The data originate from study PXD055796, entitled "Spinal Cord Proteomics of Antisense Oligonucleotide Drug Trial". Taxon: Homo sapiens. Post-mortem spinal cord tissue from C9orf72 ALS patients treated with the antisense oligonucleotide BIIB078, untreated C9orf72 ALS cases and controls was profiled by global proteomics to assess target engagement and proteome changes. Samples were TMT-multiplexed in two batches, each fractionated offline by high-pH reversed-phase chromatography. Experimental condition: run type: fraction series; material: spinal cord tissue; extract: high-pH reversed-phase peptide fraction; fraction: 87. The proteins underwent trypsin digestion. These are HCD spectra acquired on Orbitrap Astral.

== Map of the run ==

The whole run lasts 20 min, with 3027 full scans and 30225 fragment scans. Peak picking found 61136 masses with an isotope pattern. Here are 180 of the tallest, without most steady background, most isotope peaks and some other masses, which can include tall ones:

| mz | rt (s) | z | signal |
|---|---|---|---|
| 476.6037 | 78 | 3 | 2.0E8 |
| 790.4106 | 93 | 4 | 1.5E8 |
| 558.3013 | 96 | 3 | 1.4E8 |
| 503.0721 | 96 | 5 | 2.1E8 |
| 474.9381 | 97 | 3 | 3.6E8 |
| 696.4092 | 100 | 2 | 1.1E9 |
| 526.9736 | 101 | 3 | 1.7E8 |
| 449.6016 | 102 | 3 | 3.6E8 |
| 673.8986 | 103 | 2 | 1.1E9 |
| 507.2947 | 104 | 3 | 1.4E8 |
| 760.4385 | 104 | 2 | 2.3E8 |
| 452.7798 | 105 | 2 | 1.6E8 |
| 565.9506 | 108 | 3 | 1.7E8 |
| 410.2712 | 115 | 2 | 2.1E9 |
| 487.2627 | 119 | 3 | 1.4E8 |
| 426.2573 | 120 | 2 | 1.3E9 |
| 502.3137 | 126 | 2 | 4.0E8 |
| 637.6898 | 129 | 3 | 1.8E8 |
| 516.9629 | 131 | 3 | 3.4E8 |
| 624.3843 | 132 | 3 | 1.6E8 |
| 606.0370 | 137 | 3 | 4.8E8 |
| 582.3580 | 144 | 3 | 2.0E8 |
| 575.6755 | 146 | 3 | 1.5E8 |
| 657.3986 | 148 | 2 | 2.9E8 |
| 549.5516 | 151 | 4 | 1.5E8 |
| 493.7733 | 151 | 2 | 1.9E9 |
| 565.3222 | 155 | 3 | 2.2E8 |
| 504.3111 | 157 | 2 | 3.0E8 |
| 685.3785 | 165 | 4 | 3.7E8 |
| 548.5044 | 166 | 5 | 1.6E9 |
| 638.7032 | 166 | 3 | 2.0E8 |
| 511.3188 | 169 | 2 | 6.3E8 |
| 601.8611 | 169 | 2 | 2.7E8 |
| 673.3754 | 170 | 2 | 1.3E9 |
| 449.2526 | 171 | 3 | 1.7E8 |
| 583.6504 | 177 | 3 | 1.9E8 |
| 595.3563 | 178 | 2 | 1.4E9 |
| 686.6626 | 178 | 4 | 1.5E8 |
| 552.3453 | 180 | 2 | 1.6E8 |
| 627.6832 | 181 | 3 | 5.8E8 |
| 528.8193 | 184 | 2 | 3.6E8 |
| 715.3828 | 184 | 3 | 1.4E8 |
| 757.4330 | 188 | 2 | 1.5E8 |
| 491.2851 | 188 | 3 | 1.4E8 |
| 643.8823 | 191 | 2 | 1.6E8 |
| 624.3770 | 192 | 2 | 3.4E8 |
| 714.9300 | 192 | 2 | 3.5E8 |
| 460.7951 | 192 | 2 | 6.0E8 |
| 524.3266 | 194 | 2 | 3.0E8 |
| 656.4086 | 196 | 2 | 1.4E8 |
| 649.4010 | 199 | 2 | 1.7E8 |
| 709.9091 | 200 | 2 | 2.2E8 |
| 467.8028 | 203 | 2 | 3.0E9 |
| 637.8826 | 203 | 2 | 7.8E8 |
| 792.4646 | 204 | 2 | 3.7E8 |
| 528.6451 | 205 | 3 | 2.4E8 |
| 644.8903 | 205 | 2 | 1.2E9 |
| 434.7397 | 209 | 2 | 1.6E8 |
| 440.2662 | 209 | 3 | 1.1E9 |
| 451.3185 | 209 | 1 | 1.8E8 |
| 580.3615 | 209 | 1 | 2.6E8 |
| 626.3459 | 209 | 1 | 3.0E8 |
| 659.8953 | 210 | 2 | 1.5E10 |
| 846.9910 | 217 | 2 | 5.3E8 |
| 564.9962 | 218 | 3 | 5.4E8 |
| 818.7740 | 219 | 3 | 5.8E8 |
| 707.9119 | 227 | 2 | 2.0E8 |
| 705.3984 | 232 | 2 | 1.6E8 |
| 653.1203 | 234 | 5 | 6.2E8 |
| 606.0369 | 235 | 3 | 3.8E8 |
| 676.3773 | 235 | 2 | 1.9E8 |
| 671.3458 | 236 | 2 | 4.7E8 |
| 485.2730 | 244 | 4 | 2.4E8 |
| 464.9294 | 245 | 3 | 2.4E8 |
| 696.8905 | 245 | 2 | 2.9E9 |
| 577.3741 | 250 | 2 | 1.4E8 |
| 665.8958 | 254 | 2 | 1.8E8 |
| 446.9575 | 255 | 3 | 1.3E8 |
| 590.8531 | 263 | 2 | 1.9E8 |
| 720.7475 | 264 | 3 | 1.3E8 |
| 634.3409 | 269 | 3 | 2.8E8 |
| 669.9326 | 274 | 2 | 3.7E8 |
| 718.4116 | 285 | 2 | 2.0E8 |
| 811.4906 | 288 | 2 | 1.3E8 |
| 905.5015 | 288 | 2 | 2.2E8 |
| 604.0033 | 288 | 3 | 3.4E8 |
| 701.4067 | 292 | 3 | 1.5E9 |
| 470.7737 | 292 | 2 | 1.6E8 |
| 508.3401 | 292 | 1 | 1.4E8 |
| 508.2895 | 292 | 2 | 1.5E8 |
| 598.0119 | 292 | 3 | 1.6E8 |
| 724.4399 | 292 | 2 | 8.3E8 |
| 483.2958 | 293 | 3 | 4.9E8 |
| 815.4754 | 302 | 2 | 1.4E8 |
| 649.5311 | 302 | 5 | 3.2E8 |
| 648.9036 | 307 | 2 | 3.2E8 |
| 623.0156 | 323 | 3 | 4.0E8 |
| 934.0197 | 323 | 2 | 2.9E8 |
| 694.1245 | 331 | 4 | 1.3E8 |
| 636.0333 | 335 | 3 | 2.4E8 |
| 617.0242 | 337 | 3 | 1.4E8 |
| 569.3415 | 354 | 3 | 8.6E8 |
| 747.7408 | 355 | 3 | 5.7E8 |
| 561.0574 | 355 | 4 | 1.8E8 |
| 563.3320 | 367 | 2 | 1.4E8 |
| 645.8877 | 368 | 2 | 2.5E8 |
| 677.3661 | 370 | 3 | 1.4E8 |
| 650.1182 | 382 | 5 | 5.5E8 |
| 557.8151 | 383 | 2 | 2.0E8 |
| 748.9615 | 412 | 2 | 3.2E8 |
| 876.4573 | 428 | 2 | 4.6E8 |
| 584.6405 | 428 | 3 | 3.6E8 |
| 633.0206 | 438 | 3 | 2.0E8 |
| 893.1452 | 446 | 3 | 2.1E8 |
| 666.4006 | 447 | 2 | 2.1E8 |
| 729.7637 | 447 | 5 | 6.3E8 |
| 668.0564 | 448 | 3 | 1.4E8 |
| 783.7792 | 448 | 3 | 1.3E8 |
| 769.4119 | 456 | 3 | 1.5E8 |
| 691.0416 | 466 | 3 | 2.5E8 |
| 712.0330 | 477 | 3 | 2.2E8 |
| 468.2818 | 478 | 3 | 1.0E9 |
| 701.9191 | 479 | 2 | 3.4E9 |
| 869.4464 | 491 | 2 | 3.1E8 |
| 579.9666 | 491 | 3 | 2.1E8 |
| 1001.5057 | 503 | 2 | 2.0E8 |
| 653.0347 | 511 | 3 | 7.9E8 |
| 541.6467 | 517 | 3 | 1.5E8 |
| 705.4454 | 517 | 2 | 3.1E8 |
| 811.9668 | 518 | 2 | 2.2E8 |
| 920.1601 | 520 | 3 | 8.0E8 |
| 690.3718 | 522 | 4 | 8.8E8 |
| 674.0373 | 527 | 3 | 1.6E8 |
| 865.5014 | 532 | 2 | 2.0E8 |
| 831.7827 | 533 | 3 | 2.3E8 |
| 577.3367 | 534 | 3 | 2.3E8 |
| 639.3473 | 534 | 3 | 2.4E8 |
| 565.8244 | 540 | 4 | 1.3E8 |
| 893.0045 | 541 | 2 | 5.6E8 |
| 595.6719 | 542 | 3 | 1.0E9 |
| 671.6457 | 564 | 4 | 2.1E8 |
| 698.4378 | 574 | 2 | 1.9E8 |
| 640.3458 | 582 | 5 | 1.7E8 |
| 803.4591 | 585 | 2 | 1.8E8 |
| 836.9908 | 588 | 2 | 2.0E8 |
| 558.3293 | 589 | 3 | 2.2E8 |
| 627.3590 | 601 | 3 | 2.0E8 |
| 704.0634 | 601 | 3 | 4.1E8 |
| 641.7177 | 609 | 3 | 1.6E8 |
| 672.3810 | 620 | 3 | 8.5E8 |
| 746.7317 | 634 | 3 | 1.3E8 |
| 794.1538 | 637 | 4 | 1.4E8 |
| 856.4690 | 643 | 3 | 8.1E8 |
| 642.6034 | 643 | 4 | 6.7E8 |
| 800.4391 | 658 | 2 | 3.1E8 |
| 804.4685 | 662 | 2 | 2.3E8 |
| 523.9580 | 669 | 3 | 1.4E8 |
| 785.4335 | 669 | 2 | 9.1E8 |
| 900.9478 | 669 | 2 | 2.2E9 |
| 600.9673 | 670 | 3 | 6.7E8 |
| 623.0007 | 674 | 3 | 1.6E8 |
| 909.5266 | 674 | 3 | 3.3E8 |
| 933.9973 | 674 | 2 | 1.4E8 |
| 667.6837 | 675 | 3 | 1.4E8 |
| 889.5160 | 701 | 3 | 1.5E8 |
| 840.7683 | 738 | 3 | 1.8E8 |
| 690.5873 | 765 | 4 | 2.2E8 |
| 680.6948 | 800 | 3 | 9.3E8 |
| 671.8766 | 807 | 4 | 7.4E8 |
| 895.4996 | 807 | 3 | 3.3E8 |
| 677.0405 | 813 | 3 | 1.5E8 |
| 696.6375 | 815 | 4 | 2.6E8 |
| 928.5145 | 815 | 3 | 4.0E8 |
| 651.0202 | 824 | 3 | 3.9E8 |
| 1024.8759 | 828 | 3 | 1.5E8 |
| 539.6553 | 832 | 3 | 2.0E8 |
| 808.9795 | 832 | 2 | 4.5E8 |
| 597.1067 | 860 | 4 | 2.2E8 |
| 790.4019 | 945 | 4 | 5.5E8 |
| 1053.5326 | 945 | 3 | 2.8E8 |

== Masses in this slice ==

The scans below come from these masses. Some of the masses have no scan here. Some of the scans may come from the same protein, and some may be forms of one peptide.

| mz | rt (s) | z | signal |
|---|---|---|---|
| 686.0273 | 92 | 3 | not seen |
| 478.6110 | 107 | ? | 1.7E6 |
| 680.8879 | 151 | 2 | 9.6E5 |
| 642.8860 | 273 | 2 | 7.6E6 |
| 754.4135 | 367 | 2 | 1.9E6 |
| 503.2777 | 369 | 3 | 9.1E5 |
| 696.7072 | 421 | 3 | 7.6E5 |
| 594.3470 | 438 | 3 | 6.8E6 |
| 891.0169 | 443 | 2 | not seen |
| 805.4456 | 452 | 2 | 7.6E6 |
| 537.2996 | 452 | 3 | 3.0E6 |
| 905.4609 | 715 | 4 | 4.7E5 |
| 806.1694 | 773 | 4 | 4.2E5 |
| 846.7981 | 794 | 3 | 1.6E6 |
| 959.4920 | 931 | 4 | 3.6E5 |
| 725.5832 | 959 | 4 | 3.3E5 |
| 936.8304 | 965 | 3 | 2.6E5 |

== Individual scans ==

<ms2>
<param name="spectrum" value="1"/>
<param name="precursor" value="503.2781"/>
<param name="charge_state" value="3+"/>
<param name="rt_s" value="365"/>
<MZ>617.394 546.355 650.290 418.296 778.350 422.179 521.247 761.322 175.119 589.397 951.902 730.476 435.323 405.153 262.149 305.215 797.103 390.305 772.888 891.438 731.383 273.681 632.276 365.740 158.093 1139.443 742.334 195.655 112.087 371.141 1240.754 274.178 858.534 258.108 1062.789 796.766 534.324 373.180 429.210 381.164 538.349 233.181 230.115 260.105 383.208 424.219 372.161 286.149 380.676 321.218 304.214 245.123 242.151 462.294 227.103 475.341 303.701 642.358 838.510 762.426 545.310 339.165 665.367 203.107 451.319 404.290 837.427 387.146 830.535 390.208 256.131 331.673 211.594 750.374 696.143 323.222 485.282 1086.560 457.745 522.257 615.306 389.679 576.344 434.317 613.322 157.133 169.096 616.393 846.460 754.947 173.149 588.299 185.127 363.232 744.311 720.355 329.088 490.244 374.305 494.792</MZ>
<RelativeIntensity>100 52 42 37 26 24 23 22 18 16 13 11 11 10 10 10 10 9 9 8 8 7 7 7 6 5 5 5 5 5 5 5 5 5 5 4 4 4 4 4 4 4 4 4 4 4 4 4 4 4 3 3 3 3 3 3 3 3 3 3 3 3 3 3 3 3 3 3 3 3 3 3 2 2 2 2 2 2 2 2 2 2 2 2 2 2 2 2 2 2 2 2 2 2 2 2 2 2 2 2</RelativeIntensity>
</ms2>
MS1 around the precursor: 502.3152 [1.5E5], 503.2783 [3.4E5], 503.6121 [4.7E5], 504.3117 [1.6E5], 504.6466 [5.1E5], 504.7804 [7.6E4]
Leading candidate: [TMTpro]-LQALQEVC[Carbamidomethyl]SR
Certainty: confident
Runners-up: none close
Peaks accounted for:
* 175.119 = y1+ +R
* 262.149 = y2+ +S
* 422.179 = y3+ +C[Carbamidomethyl]
* 211.594 = y3++
* 521.247 = y4+ +V
* 650.290 = y5+ +E
* 778.350 = y6+ +Q
* 389.679 = y6++
* 891.438 = y7+ +L
* 418.296 = b1+ +[TMTpro]-L
* 546.355 = b2+ +Q
* 617.394 = b3+ +A
* 730.476 = b4+ +L
* 858.534 = b5+ +Q
* 158.093 = y1-NH3+
* 245.123 = y2-NH3+
* 405.153 = y3-NH3+
* 632.276 = y5-H2O+
* 761.322 = y6-NH3+
* 380.676 = y6-H2O++
* 381.164 = y6-NH3++
* 390.305 = a1+
* 589.397 = a3+
* 830.535 = a5+
* 157.133 = int(AL-CO)
* 185.127 = int(AL)
* 242.151 = int(LQ)
* 258.108 = int(QE)
* 260.105 = int(VC[Carbamidomethyl])
* 112.087 = immonium R-NH3
* 305.215 = cleaved tag

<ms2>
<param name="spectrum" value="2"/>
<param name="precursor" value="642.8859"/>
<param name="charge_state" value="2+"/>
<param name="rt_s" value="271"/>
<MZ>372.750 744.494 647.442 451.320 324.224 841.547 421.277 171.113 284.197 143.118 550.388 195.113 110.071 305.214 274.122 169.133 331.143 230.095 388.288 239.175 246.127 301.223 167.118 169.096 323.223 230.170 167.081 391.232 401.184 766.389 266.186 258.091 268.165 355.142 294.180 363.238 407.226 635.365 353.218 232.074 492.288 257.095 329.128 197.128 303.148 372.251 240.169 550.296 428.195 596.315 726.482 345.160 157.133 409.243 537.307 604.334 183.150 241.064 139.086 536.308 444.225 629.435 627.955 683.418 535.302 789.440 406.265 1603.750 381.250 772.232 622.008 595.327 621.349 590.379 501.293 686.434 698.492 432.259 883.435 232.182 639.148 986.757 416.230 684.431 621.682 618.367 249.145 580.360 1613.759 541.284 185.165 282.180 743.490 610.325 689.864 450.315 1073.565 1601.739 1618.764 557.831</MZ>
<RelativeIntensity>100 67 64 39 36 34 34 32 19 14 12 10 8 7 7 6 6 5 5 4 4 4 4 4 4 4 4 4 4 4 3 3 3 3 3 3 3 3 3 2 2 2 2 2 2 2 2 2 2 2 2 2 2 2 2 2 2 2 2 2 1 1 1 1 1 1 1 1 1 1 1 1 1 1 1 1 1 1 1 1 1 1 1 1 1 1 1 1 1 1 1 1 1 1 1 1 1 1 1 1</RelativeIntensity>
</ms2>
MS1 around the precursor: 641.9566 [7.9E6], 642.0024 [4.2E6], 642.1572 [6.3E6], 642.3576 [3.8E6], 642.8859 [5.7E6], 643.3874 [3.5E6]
Leading candidate: AVLC[Carbamidomethyl]PPPVK[TMTpro]
Certainty: confident
Runners-up: none close
Peaks accounted for:
* 451.320 = y1+ +K[TMTpro]
* 550.388 = y2+ +V
* 647.442 = y3+ +P
* 744.494 = y4+ +P
* 372.750 = y4++
* 841.547 = y5+ +P
* 421.277 = y5++
* 501.293 = y6++ +C[Carbamidomethyl]
* 557.831 = y7++ +L
* 171.113 = b2+ +AV
* 284.197 = b3+ +L
* 444.225 = b4+ +C[Carbamidomethyl]
* 541.284 = b5+ +P
* 629.435 = y3-H2O+
* 726.482 = y4-H2O+
* 266.186 = b3-H2O+
* 143.118 = a2+
* 416.230 = a4+
* 167.118 = int(PP-CO)
* 169.133 = int(PV-CO)
* 195.113 = int(PP)
* 197.128 = int(PV)
* 230.095 = int(C[Carbamidomethyl]P-CO)
* 246.127 = int(LC[Carbamidomethyl]-CO)
* 258.091 = int(C[Carbamidomethyl]P)
* 274.122 = int(LC[Carbamidomethyl])
* 294.180 = int(PPV)
* 355.142 = int(C[Carbamidomethyl]PP)
* 391.232 = int(PPPV)
* 305.214 = cleaved tag

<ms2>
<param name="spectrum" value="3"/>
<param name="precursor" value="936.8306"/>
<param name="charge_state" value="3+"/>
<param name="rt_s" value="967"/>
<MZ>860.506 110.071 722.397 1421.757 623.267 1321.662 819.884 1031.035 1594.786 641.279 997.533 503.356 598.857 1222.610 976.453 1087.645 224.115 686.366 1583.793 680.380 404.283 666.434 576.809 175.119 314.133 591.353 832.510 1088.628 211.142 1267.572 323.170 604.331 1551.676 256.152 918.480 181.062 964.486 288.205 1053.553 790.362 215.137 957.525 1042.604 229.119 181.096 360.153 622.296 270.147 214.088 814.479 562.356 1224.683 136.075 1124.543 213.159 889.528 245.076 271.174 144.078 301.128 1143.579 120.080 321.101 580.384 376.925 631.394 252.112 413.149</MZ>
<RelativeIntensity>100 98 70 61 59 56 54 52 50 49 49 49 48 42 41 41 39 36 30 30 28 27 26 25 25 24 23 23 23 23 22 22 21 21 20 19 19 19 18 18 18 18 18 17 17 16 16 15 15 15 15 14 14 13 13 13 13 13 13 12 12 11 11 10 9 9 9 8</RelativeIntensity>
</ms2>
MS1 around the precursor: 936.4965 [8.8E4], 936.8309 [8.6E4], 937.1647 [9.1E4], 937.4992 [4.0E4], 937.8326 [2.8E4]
Leading candidate: [TMTpro]-VVEDLINHYVVVFSVDEEELR at M+1
Certainty: confident
Runners-up: none close
Peaks accounted for:
* 175.119 = y1+ +R
* 288.205 = y2+ +L
* 790.362 = y6+
* 976.453 = y8+ +SV
* 1222.610 = y10+ +VF
* 1321.662 = y11+ +V
* 1583.793 = y13+ +YV
* 1031.035 = y17++
* 404.283 = b1+ +[TMTpro]-V
* 503.356 = b2+ +V
* 860.506 = b5+ +EDL
* 1087.645 = b7+ +IN
* 1224.683 = b8+ +H
* 271.174 = y2-NH3+
* 604.331 = b8-NH3++
* 832.510 = a5+
* 110.071 = immonium H
* 120.080 = immonium F
* 136.075 = immonium Y

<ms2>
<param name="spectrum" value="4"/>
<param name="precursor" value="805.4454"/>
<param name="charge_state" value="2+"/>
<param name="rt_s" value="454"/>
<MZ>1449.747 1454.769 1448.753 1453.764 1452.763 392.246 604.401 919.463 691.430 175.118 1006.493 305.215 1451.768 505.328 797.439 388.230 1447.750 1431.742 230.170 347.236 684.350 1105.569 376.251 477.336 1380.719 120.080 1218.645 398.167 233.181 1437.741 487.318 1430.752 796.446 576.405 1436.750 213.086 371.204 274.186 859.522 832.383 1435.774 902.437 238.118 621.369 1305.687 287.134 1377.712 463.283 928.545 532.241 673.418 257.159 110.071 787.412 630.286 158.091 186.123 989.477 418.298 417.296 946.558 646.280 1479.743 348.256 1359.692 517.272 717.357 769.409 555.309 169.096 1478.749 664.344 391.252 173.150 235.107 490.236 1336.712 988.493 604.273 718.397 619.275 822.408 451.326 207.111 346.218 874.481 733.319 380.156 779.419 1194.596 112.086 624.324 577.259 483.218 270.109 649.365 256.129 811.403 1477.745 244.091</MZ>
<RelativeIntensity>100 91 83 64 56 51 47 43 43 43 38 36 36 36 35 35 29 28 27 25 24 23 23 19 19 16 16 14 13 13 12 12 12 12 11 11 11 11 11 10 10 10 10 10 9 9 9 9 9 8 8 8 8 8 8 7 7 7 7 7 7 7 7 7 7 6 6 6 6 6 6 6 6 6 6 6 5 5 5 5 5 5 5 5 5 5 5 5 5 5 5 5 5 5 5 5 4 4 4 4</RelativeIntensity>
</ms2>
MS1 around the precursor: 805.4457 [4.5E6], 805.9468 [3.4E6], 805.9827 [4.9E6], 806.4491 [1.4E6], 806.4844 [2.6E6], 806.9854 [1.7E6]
Leading candidate: [TMTpro]-SLVSPASFENVR
Certainty: confident
Runners-up: none close
Peaks accounted for:
* 175.118 = y1+ +R
* 274.186 = y2+ +V
* 388.230 = y3+ +N
* 517.272 = y4+ +E
* 664.344 = y5+ +F
* 822.408 = y7+ +AS
* 919.463 = y8+ +P
* 1006.493 = y9+ +S
* 1105.569 = y10+ +V
* 1218.645 = y11+ +L
* 392.246 = b1+ +[TMTpro]-S
* 505.328 = b2+ +L
* 604.401 = b3+ +V
* 691.430 = b4+ +S
* 859.522 = b6+ +PA
* 946.558 = b7+ +S
* 1336.712 = b10+ +FEN
* 1435.774 = b11+ +V
* 158.091 = y1-NH3+
* 257.159 = y2-NH3+
* 371.204 = y3-NH3+
* 902.437 = y8-NH3+
* 988.493 = y9-H2O+
* 989.477 = y9-NH3+
* 487.318 = b2-H2O+
* 673.418 = b4-H2O+
* 928.545 = b7-H2O+
* 477.336 = a2+
* 576.405 = a3+
* 796.446 = precursor-H2O++
* 238.118 = int(SPA-H2O)
* 256.129 = int(SPA)
* 532.241 = int(PASFE)
* 646.280 = int(PASFEN)
* 112.086 = immonium R-NH3
* 120.080 = immonium F
* 305.215 = cleaved tag

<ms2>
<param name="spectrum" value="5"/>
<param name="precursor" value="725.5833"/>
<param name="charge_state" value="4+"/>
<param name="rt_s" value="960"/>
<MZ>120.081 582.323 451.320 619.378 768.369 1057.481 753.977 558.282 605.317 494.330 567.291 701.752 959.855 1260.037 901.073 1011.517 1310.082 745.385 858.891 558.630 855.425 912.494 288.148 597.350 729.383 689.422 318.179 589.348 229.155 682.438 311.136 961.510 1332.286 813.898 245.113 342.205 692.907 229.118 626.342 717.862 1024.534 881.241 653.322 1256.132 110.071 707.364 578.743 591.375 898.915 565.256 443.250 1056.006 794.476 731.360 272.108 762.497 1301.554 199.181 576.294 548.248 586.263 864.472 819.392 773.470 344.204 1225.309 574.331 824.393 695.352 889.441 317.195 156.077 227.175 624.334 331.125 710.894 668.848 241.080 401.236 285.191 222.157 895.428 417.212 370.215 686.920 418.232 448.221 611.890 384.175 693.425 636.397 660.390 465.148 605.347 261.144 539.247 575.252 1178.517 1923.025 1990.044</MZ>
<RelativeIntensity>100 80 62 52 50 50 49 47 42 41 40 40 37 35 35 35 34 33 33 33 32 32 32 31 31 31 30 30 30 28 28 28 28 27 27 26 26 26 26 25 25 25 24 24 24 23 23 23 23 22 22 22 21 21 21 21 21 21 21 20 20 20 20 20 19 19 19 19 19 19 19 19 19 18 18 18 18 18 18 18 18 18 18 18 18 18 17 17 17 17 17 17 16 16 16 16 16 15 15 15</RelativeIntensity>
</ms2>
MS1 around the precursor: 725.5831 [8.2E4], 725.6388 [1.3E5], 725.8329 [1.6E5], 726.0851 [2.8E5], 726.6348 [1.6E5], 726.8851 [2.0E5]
Leading candidate: [TMTpro]-MMQEAMSAFPGIDEAMSYAEVMR
Certainty: fairly confident
Runners-up: none close
Peaks accounted for:
* 605.317 = y5+
* 768.369 = y6+ +Y
* 1057.481 = y9+ +AMS
* 1301.554 = y11+ +DE
* 567.291 = b2+ +[TMTpro]-MM
* 695.352 = b3+ +Q
* 824.393 = b4+ +E
* 895.428 = b5+ +A
* 288.148 = y2-H2O+
* 120.081 = immonium F

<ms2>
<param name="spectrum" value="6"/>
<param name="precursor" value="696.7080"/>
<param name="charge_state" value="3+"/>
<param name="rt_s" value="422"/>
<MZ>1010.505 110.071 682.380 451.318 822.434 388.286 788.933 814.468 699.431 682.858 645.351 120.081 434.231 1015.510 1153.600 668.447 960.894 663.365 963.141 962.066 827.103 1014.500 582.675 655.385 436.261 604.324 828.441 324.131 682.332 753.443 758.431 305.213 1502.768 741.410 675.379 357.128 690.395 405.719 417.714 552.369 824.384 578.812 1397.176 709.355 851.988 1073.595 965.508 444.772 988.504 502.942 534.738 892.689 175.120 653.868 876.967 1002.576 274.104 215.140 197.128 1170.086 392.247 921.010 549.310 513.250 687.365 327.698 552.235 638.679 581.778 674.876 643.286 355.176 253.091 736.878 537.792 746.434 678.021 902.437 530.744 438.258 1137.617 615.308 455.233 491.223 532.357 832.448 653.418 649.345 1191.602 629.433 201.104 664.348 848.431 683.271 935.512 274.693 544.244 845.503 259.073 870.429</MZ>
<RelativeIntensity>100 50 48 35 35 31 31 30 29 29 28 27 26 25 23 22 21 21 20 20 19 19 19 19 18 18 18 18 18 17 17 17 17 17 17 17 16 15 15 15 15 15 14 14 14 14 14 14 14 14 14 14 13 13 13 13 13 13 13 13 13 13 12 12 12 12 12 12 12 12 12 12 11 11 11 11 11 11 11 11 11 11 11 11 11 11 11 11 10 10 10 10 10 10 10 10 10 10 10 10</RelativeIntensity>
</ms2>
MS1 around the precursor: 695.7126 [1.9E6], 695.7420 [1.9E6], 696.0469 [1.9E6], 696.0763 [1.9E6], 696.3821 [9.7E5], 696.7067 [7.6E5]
Leading candidate: [TMTpro]-M[Oxidation]QELLMAHDFTK[TMTpro]
Certainty: confident
Runners-up: none close
Peaks accounted for:
* 451.318 = y1+ +K[TMTpro]
* 552.369 = y2+ +T
* 699.431 = y3+ +F
* 814.468 = y4+ +D
* 1153.600 = y7+ +MAH
* 690.395 = y9++ +LL
* 709.355 = b3+ +[TMTpro]-M[Oxidation]QE
* 822.434 = b4+ +L
* 935.512 = b5+ +L
* 1137.617 = b7+ +MA
* 645.351 = b3-CH4SO+
* 1073.595 = b7-CH4SO+
* 675.379 = precursor-CH4SO+++
* 110.071 = immonium H
* 120.081 = immonium F
* 305.213 = cleaved tag

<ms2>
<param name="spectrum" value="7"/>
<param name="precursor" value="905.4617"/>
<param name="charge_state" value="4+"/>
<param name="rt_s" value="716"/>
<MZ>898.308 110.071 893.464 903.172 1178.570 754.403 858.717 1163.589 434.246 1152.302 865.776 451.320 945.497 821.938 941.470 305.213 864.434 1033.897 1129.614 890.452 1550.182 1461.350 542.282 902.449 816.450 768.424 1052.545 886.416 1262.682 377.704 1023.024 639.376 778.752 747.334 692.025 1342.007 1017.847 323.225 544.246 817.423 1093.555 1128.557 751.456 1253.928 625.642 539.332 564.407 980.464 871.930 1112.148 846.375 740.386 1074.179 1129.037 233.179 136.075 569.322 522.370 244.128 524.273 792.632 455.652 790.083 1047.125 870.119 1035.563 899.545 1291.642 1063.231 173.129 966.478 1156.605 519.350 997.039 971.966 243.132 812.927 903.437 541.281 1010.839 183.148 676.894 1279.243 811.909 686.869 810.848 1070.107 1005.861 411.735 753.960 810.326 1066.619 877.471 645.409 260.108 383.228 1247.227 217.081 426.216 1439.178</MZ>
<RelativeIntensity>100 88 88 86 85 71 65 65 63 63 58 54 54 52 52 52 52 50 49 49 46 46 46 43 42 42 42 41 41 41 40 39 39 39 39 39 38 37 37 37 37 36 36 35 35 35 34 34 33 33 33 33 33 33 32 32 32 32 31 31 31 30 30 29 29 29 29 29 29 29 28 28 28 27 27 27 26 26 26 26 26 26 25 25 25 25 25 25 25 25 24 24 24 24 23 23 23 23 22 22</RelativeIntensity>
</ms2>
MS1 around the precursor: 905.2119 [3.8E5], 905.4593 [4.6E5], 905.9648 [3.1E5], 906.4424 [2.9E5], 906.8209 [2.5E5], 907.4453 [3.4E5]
Leading candidate: [TMTpro]-TYQGLESLEEVC[Carbamidomethyl]VYHSGVPIFHEGMK[TMTpro] at M+1
Certainty: fairly confident
Runners-up: none close
Peaks accounted for:
* 451.320 = y1+ +K[TMTpro]
* 639.376 = y3+ +GM
* 768.424 = y4+ +E
* 1052.545 = y6+ +FH
* 1262.682 = y8+ +PI
* 821.938 = y12++
* 569.322 = b2+ +[TMTpro]-TY
* 754.403 = b4+ +QG
* 1129.037 = b17++
* 1178.570 = b18++ +V
* 812.927 = y12-H2O++
* 110.071 = immonium H
* 136.075 = immonium Y
* 305.213 = cleaved tag

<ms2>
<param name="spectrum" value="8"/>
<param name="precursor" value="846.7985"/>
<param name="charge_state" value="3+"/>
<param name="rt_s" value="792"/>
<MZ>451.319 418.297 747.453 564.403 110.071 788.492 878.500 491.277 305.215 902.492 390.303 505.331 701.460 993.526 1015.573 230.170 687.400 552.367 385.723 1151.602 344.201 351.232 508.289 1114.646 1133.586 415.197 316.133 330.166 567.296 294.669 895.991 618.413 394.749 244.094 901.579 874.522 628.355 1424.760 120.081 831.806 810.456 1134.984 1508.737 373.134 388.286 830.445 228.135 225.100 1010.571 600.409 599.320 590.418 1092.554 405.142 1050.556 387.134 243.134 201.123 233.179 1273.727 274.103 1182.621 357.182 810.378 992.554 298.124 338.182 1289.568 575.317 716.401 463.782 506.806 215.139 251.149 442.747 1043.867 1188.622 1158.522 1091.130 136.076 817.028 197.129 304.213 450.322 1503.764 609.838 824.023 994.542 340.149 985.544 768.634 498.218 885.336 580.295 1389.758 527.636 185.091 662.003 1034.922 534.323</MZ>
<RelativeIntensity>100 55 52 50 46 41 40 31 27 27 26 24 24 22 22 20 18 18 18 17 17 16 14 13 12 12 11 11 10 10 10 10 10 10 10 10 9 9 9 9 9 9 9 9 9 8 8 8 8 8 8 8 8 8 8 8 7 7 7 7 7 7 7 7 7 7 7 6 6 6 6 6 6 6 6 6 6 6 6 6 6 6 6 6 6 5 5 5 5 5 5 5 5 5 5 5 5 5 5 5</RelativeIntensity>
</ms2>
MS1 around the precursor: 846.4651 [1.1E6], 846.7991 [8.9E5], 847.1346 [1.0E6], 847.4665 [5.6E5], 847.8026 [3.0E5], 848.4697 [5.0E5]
Leading candidate: [TMTpro]-GEPVTNLVPSMVSLEETK[TMTpro]
Certainty: fairly confident
Runners-up: none close
Peaks accounted for:
* 451.319 = y1+ +K[TMTpro]
* 552.367 = y2+ +T
* 810.456 = y4+ +EE
* 1010.571 = y6+ +SL
* 1424.760 = y10+
* 491.277 = b2+ +[TMTpro]-GE
* 687.400 = b4+ +PV
* 902.492 = b6+ +TN
* 1015.573 = b7+ +L
* 1114.646 = b8+ +V
* 992.554 = y6-H2O+
* 298.124 = int(PSM-H2O)
* 316.133 = int(PSM)
* 330.166 = int(SLE)
* 415.197 = int(VPSM)
* 305.215 = cleaved tag

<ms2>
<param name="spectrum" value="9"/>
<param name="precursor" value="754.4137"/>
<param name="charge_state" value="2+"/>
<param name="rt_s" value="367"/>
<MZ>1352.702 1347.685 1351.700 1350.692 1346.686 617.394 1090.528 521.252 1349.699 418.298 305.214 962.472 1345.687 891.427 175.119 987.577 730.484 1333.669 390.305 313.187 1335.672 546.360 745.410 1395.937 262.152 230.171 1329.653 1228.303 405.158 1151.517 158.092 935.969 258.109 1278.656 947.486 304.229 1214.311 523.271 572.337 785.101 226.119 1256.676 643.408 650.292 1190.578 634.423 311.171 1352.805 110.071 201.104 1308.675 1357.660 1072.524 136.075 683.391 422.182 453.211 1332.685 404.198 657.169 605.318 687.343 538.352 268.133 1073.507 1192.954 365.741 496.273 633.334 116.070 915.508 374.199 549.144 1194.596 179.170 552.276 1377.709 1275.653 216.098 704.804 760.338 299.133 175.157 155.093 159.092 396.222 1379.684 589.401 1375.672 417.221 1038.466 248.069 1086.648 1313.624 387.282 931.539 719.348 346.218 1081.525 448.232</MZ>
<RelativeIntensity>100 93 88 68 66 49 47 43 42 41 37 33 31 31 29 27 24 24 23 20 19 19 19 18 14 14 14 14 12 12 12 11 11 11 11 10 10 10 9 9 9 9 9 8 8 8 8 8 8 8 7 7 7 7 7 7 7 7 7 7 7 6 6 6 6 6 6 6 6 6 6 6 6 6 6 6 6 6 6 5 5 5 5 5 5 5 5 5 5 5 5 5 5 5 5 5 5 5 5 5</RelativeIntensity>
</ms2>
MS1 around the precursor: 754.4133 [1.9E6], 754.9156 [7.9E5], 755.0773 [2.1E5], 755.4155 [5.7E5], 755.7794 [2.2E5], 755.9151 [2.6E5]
The same neutral mass as scan 1, in a different charge state and at about the same time. Recurring here: that scan's b3+, b4+, y1+, y2+, y3+, y4+, y5+ and y7+.
Leading candidate: [TMTpro]-LQALQEVC[Carbamidomethyl]SR
Certainty: confident
Runners-up: none close
Peaks accounted for:
* 175.119 = y1+ +R
* 262.152 = y2+ +S
* 422.182 = y3+ +C[Carbamidomethyl]
* 521.252 = y4+ +V
* 650.292 = y5+ +E
* 891.427 = y7+ +LQ
* 962.472 = y8+ +A
* 1090.528 = y9+ +Q
* 418.298 = b1+ +[TMTpro]-L
* 546.360 = b2+ +Q
* 617.394 = b3+ +A
* 730.484 = b4+ +L
* 987.577 = b6+ +QE
* 1086.648 = b7+ +V
* 158.092 = y1-NH3+
* 405.158 = y3-NH3+
* 760.338 = y6-H2O+
* 1072.524 = y9-H2O+
* 1073.507 = y9-NH3+
* 390.305 = a1+
* 589.401 = a3+
* 745.410 = precursor-H2O++
* 313.187 = int(QAL)
* 305.214 = cleaved tag

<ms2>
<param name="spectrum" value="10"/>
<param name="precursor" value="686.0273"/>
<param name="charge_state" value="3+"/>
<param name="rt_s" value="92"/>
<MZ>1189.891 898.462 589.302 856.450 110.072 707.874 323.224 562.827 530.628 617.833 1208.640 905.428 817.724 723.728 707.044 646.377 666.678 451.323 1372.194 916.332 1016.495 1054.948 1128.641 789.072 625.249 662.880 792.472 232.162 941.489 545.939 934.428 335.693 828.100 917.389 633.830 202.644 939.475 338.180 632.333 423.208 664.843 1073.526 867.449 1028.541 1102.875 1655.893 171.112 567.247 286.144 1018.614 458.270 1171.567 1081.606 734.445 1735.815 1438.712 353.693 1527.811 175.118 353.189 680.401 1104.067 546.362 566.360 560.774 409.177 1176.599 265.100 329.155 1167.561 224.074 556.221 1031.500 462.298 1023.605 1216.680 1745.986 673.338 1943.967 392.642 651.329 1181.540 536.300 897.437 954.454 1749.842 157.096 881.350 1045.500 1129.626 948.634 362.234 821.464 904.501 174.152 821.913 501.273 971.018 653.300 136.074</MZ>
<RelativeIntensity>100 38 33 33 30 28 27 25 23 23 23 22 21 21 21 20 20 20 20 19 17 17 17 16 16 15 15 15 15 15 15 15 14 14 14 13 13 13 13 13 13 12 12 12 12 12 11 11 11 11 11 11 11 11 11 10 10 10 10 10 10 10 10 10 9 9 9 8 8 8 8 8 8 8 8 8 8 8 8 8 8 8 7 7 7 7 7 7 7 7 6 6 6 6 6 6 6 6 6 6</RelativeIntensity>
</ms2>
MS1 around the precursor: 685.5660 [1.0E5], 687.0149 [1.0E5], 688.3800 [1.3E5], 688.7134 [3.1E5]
Leading candidate: unassigned

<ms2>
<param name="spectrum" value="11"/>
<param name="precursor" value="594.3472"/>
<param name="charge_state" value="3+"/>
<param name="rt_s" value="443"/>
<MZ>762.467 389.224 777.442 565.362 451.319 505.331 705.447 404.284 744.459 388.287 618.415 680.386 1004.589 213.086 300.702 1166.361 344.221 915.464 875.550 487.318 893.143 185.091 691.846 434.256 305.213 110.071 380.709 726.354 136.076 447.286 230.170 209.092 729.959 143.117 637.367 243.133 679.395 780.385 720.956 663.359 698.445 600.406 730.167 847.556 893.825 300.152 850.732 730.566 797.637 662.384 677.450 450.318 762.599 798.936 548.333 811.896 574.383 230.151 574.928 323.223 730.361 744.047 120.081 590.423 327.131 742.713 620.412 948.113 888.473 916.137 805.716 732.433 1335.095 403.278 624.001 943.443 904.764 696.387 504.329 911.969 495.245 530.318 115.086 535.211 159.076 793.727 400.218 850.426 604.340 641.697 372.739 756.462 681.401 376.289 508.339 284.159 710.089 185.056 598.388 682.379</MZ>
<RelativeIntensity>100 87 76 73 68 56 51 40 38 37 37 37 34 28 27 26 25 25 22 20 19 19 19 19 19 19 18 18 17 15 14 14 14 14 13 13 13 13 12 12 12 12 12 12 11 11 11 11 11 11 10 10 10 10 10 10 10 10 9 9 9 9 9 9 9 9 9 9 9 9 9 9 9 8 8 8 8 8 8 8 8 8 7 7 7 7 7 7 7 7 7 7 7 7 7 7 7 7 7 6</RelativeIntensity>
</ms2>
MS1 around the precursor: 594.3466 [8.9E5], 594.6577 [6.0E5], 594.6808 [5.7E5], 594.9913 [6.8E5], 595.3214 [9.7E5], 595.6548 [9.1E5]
Leading candidate: [TMTpro]-VTISGLEPDNK[TMTpro]
Certainty: confident
Runners-up: none close
Peaks accounted for:
* 451.319 = y1+ +K[TMTpro]
* 565.362 = y2+ +N
* 680.386 = y3+ +D
* 777.442 = y4+ +P
* 389.224 = y4++
* 404.284 = b1+ +[TMTpro]-V
* 505.331 = b2+ +T
* 618.415 = b3+ +I
* 705.447 = b4+ +S
* 762.467 = b5+ +G
* 875.550 = b6+ +L
* 1004.589 = b7+ +E
* 548.333 = y2-NH3+
* 662.384 = y3-H2O+
* 663.359 = y3-NH3+
* 380.709 = y4-NH3++
* 888.473 = y5-H2O+
* 487.318 = b2-H2O+
* 600.406 = b3-H2O+
* 744.459 = b5-H2O+
* 376.289 = a1+
* 590.423 = a3+
* 677.450 = a4+
* 847.556 = a6+
* 185.091 = int(PD-CO)
* 213.086 = int(PD)
* 243.133 = int(LE)
* 300.152 = int(GLE)
* 327.131 = int(PDN)
* 305.213 = cleaved tag

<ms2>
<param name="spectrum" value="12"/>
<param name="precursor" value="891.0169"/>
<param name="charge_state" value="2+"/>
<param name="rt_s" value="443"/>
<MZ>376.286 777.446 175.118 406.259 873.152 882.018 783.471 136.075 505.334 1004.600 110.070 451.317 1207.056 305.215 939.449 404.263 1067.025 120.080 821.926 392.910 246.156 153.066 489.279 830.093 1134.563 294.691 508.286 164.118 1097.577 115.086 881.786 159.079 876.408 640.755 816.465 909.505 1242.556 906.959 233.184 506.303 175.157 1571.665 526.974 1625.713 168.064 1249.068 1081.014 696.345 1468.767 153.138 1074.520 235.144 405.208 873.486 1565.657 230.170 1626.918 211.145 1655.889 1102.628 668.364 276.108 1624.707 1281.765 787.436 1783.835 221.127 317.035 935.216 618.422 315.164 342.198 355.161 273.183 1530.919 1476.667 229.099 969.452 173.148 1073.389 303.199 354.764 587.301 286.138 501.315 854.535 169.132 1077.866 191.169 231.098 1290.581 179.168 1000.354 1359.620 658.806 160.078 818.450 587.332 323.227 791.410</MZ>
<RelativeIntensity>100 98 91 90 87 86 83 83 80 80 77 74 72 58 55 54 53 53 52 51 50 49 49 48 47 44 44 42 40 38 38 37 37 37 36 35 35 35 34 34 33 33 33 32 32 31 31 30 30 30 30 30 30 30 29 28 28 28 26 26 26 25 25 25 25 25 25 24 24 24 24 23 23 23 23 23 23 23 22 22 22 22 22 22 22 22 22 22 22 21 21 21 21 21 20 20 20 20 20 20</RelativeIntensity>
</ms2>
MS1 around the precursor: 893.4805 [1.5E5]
Same neutral mass as scan 11, at another charge and at about the same time. Shared peaks include that scan's b2+, b3+, b7+ and y4+.
Leading candidate: [TMTpro]-VTISGLEPDNK[TMTpro]
Certainty: fairly confident
Runners-up: none close
Peaks accounted for:
* 777.446 = y4+
* 505.334 = b2+ +[TMTpro]-VT
* 618.422 = b3+ +I
* 1004.600 = b7+
* 882.018 = precursor-H2O++
* 305.215 = cleaved tag

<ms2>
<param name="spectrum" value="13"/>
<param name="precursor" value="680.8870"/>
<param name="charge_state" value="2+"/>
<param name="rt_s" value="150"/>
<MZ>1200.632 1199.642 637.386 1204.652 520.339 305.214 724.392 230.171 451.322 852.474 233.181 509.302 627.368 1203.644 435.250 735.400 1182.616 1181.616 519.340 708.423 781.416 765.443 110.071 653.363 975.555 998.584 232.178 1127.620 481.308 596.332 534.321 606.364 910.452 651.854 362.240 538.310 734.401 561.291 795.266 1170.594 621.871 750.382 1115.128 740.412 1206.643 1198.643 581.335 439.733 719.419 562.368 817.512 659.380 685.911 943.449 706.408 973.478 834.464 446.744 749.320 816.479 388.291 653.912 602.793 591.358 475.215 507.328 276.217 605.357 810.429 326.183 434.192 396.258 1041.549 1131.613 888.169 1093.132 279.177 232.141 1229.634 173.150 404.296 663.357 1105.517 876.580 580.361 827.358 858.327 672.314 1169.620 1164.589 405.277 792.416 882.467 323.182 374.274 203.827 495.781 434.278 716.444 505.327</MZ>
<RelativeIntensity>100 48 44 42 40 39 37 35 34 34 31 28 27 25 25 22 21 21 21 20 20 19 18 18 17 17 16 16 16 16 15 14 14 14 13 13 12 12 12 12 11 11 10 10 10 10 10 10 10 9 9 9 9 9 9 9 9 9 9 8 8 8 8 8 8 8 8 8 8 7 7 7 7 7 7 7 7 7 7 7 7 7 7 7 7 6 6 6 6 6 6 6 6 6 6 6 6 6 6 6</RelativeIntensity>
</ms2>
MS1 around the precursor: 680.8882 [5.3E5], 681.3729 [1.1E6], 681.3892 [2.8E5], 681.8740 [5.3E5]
Leading candidate: [TMTpro]-GFSGAGEK[TMTpro]
Certainty: confident
Runners-up: none close
Peaks accounted for:
* 451.322 = y1+ +K[TMTpro]
* 580.361 = y2+ +E
* 637.386 = y3+ +G
* 708.423 = y4+ +A
* 765.443 = y5+ +G
* 852.474 = y6+ +S
* 362.240 = b1+ +[TMTpro]-G
* 509.302 = b2+ +F
* 596.332 = b3+ +S
* 653.363 = b4+ +G
* 724.392 = b5+ +A
* 781.416 = b6+ +G
* 910.452 = b7+ +E
* 834.464 = y6-H2O+
* 481.308 = a2+
* 882.467 = a7+
* 305.214 = cleaved tag

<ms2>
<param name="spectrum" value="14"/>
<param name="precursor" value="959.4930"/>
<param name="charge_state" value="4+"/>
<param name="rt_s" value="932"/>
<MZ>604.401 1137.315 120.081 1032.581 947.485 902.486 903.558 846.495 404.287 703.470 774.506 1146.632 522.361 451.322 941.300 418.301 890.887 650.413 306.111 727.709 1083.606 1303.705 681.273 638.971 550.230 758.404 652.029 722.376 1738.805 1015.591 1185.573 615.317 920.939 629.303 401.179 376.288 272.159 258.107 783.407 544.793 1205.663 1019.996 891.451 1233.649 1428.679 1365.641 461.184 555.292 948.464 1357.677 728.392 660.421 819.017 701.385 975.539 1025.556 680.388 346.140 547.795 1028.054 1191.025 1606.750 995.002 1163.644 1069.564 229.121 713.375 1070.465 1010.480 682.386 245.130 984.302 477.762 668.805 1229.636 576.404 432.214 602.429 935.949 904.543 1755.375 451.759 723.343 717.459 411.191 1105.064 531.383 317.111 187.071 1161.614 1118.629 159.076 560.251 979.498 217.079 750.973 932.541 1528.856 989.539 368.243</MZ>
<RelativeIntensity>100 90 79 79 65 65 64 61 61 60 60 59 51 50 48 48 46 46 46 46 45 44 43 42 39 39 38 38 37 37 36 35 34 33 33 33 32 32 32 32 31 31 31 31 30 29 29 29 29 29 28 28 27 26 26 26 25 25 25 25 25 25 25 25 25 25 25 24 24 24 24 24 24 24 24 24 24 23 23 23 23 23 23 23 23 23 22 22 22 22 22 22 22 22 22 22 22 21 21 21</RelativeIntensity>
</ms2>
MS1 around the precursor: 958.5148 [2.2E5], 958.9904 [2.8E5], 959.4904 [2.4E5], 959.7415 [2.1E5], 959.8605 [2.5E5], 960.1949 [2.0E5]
Leading candidate: [TMTpro]-VTVVAEENPFSM[Oxidation]AMLLSEEC[Carbamidomethyl]FILDHGAAK[TMTpro] at M+2
Certainty: leaning
Runners-up: [TMTpro]-VTVVAEENP[Oxidation]FSMAMLLSEEC[Carbamidomethyl]FILDHGAAK[TMTpro] at M+2 [doubtful]; [TMTpro]-VTVVAEENPFSMAM[Oxidation]LLSEEC[Carbamidomethyl]FILDHGAAK[TMTpro] at M+2 [doubtful]
Peaks accounted for, assuming the first:
* 451.322 = y1+ +K[TMTpro]
* 522.361 = y2+ +A
* 650.413 = y4+ +GA
* 902.486 = y6+ +DH
* 451.759 = y6++
* 1015.591 = y7+ +L
* 947.485 = y14++
* 1069.564 = y16++ +ML
* 713.375 = y16+++
* 1105.064 = y17++ +A
* 404.287 = b1+ +[TMTpro]-V
* 604.401 = b3+ +TV
* 703.470 = b4+ +V
* 774.506 = b5+ +A
* 903.558 = b6+ +E
* 1032.581 = b7+ +E
* 1146.632 = b8+ +N
* 1606.750 = y26-NH3++
* 376.288 = a1+
* 576.404 = a3+
* 306.111 = int(SM[Oxidation]A)
* 681.273 = int(PFSM[Oxidation]AM)
* 120.081 = immonium F

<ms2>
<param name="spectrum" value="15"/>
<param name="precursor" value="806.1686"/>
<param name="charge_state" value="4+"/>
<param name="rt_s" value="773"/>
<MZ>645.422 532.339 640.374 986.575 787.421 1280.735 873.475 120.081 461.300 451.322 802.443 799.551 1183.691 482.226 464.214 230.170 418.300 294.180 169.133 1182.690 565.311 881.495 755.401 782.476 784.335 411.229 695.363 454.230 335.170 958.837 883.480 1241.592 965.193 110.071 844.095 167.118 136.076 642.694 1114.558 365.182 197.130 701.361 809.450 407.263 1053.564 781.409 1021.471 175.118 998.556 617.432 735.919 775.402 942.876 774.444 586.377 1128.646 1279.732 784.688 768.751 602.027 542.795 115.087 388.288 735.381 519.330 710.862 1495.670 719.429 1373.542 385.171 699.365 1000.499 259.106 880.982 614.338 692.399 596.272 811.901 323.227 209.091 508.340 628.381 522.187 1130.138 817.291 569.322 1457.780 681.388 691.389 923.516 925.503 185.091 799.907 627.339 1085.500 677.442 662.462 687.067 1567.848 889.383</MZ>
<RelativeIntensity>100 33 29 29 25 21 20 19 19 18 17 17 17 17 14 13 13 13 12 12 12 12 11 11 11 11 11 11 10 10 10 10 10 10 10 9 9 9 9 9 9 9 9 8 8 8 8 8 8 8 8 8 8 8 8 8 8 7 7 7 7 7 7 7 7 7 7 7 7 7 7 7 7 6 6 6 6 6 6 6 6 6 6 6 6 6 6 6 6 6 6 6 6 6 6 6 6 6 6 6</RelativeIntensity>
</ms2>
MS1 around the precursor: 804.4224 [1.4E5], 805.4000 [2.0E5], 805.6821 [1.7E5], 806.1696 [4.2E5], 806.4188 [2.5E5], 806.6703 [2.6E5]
Leading candidate: [TMTpro]-INLPPSTGC[Carbamidomethyl]GC[Carbamidomethyl]PPGTEPPVLASEVQALR
Certainty: fairly confident
Runners-up: none close
Peaks accounted for:
* 175.118 = y1+ +R
* 586.377 = y5+
* 802.443 = y7+ +SE
* 873.475 = y8+ +A
* 986.575 = y9+ +L
* 1182.690 = y11+ +PV
* 1279.732 = y12+ +P
* 640.374 = y12++
* 880.982 = y17++
* 418.300 = b1+ +[TMTpro]-I
* 532.339 = b2+ +N
* 645.422 = b3+ +L
* 775.402 = y15-NH3++
* 617.432 = a3+
* 294.180 = int(PPV)
* 385.171 = int(PGTE)
* 407.263 = int(PPVL)
* 482.226 = int(PPGTE)
* 1183.691 = y11+ M+1

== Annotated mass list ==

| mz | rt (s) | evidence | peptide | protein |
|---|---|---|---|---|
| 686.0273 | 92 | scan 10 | unknown | - |
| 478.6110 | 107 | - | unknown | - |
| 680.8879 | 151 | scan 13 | [TMTpro]-GFSGAGEK[TMTpro] | RANBP2 (or a close relative) |
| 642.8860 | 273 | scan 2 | AVLC[Carbamidomethyl]PPPVK[TMTpro] | RAC1 (or a close relative) |
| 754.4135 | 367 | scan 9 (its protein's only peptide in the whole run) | [TMTpro]-LQALQEVC[Carbamidomethyl]SR | BARGIN (or a close relative) (rests on one peptide) |
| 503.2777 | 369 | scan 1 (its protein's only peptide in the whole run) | [TMTpro]-LQALQEVC[Carbamidomethyl]SR | BARGIN (or a close relative) (rests on one peptide) |
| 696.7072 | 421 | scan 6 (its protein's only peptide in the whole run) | [TMTpro]-M[Oxidation]QELLMAHDFTK[TMTpro] | EHD2 (rests on one peptide) |
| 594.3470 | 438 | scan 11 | [TMTpro]-VTISGLEPDNK[TMTpro] | TNXB |
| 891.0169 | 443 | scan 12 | [TMTpro]-VTISGLEPDNK[TMTpro] | TNXB |
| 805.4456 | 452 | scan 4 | [TMTpro]-SLVSPASFENVR | RAC1 (or a close relative) |
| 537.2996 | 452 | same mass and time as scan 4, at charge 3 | [TMTpro]-SLVSPASFENVR | RAC1 (or a close relative) |
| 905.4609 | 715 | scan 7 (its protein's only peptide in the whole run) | [TMTpro]-TYQGLESLEEVC[Carbamidomethyl]VYHSGVPIFHEGMK[TMTpro] at M+1 | CHORDC1 (rests on one peptide) |
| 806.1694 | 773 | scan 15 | [TMTpro]-INLPPSTGC[Carbamidomethyl]GC[Carbamidomethyl]PPGTEPPVLASEVQALR | TNXB |
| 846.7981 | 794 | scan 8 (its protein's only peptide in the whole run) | [TMTpro]-GEPVTNLVPSMVSLEETK[TMTpro] | PSME4 (rests on one peptide) |
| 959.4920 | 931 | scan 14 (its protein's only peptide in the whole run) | [TMTpro]-VTVVAEENPFSM[Oxidation]AMLLSEEC[Carbamidomethyl]FILDHGAAK[TMTpro] at M+2 (site uncertain) | SCIN (rests on one peptide) |
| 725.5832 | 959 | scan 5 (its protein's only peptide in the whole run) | [TMTpro]-MMQEAMSAFPGIDEAMSYAEVMR | GET3 (rests on one peptide) |
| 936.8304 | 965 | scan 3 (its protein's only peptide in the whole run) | [TMTpro]-VVEDLINHYVVVFSVDEEELR at M+1 | ARAP1 (rests on one peptide) |

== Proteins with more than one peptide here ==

- Scans 2 and 4: 2 peptides of Ras-related C3 botulinum toxin substrate 1 (RAC1, P63000). These scans cover residues 83-94 and 175-183 of its 192 residues. Each could also come from a close relative.
- Scans 11, 12 and 15: 2 peptides of Tenascin-X (TNXB, P22105). These scans cover residues 77-104 and 2356-2366 of its 4244 residues.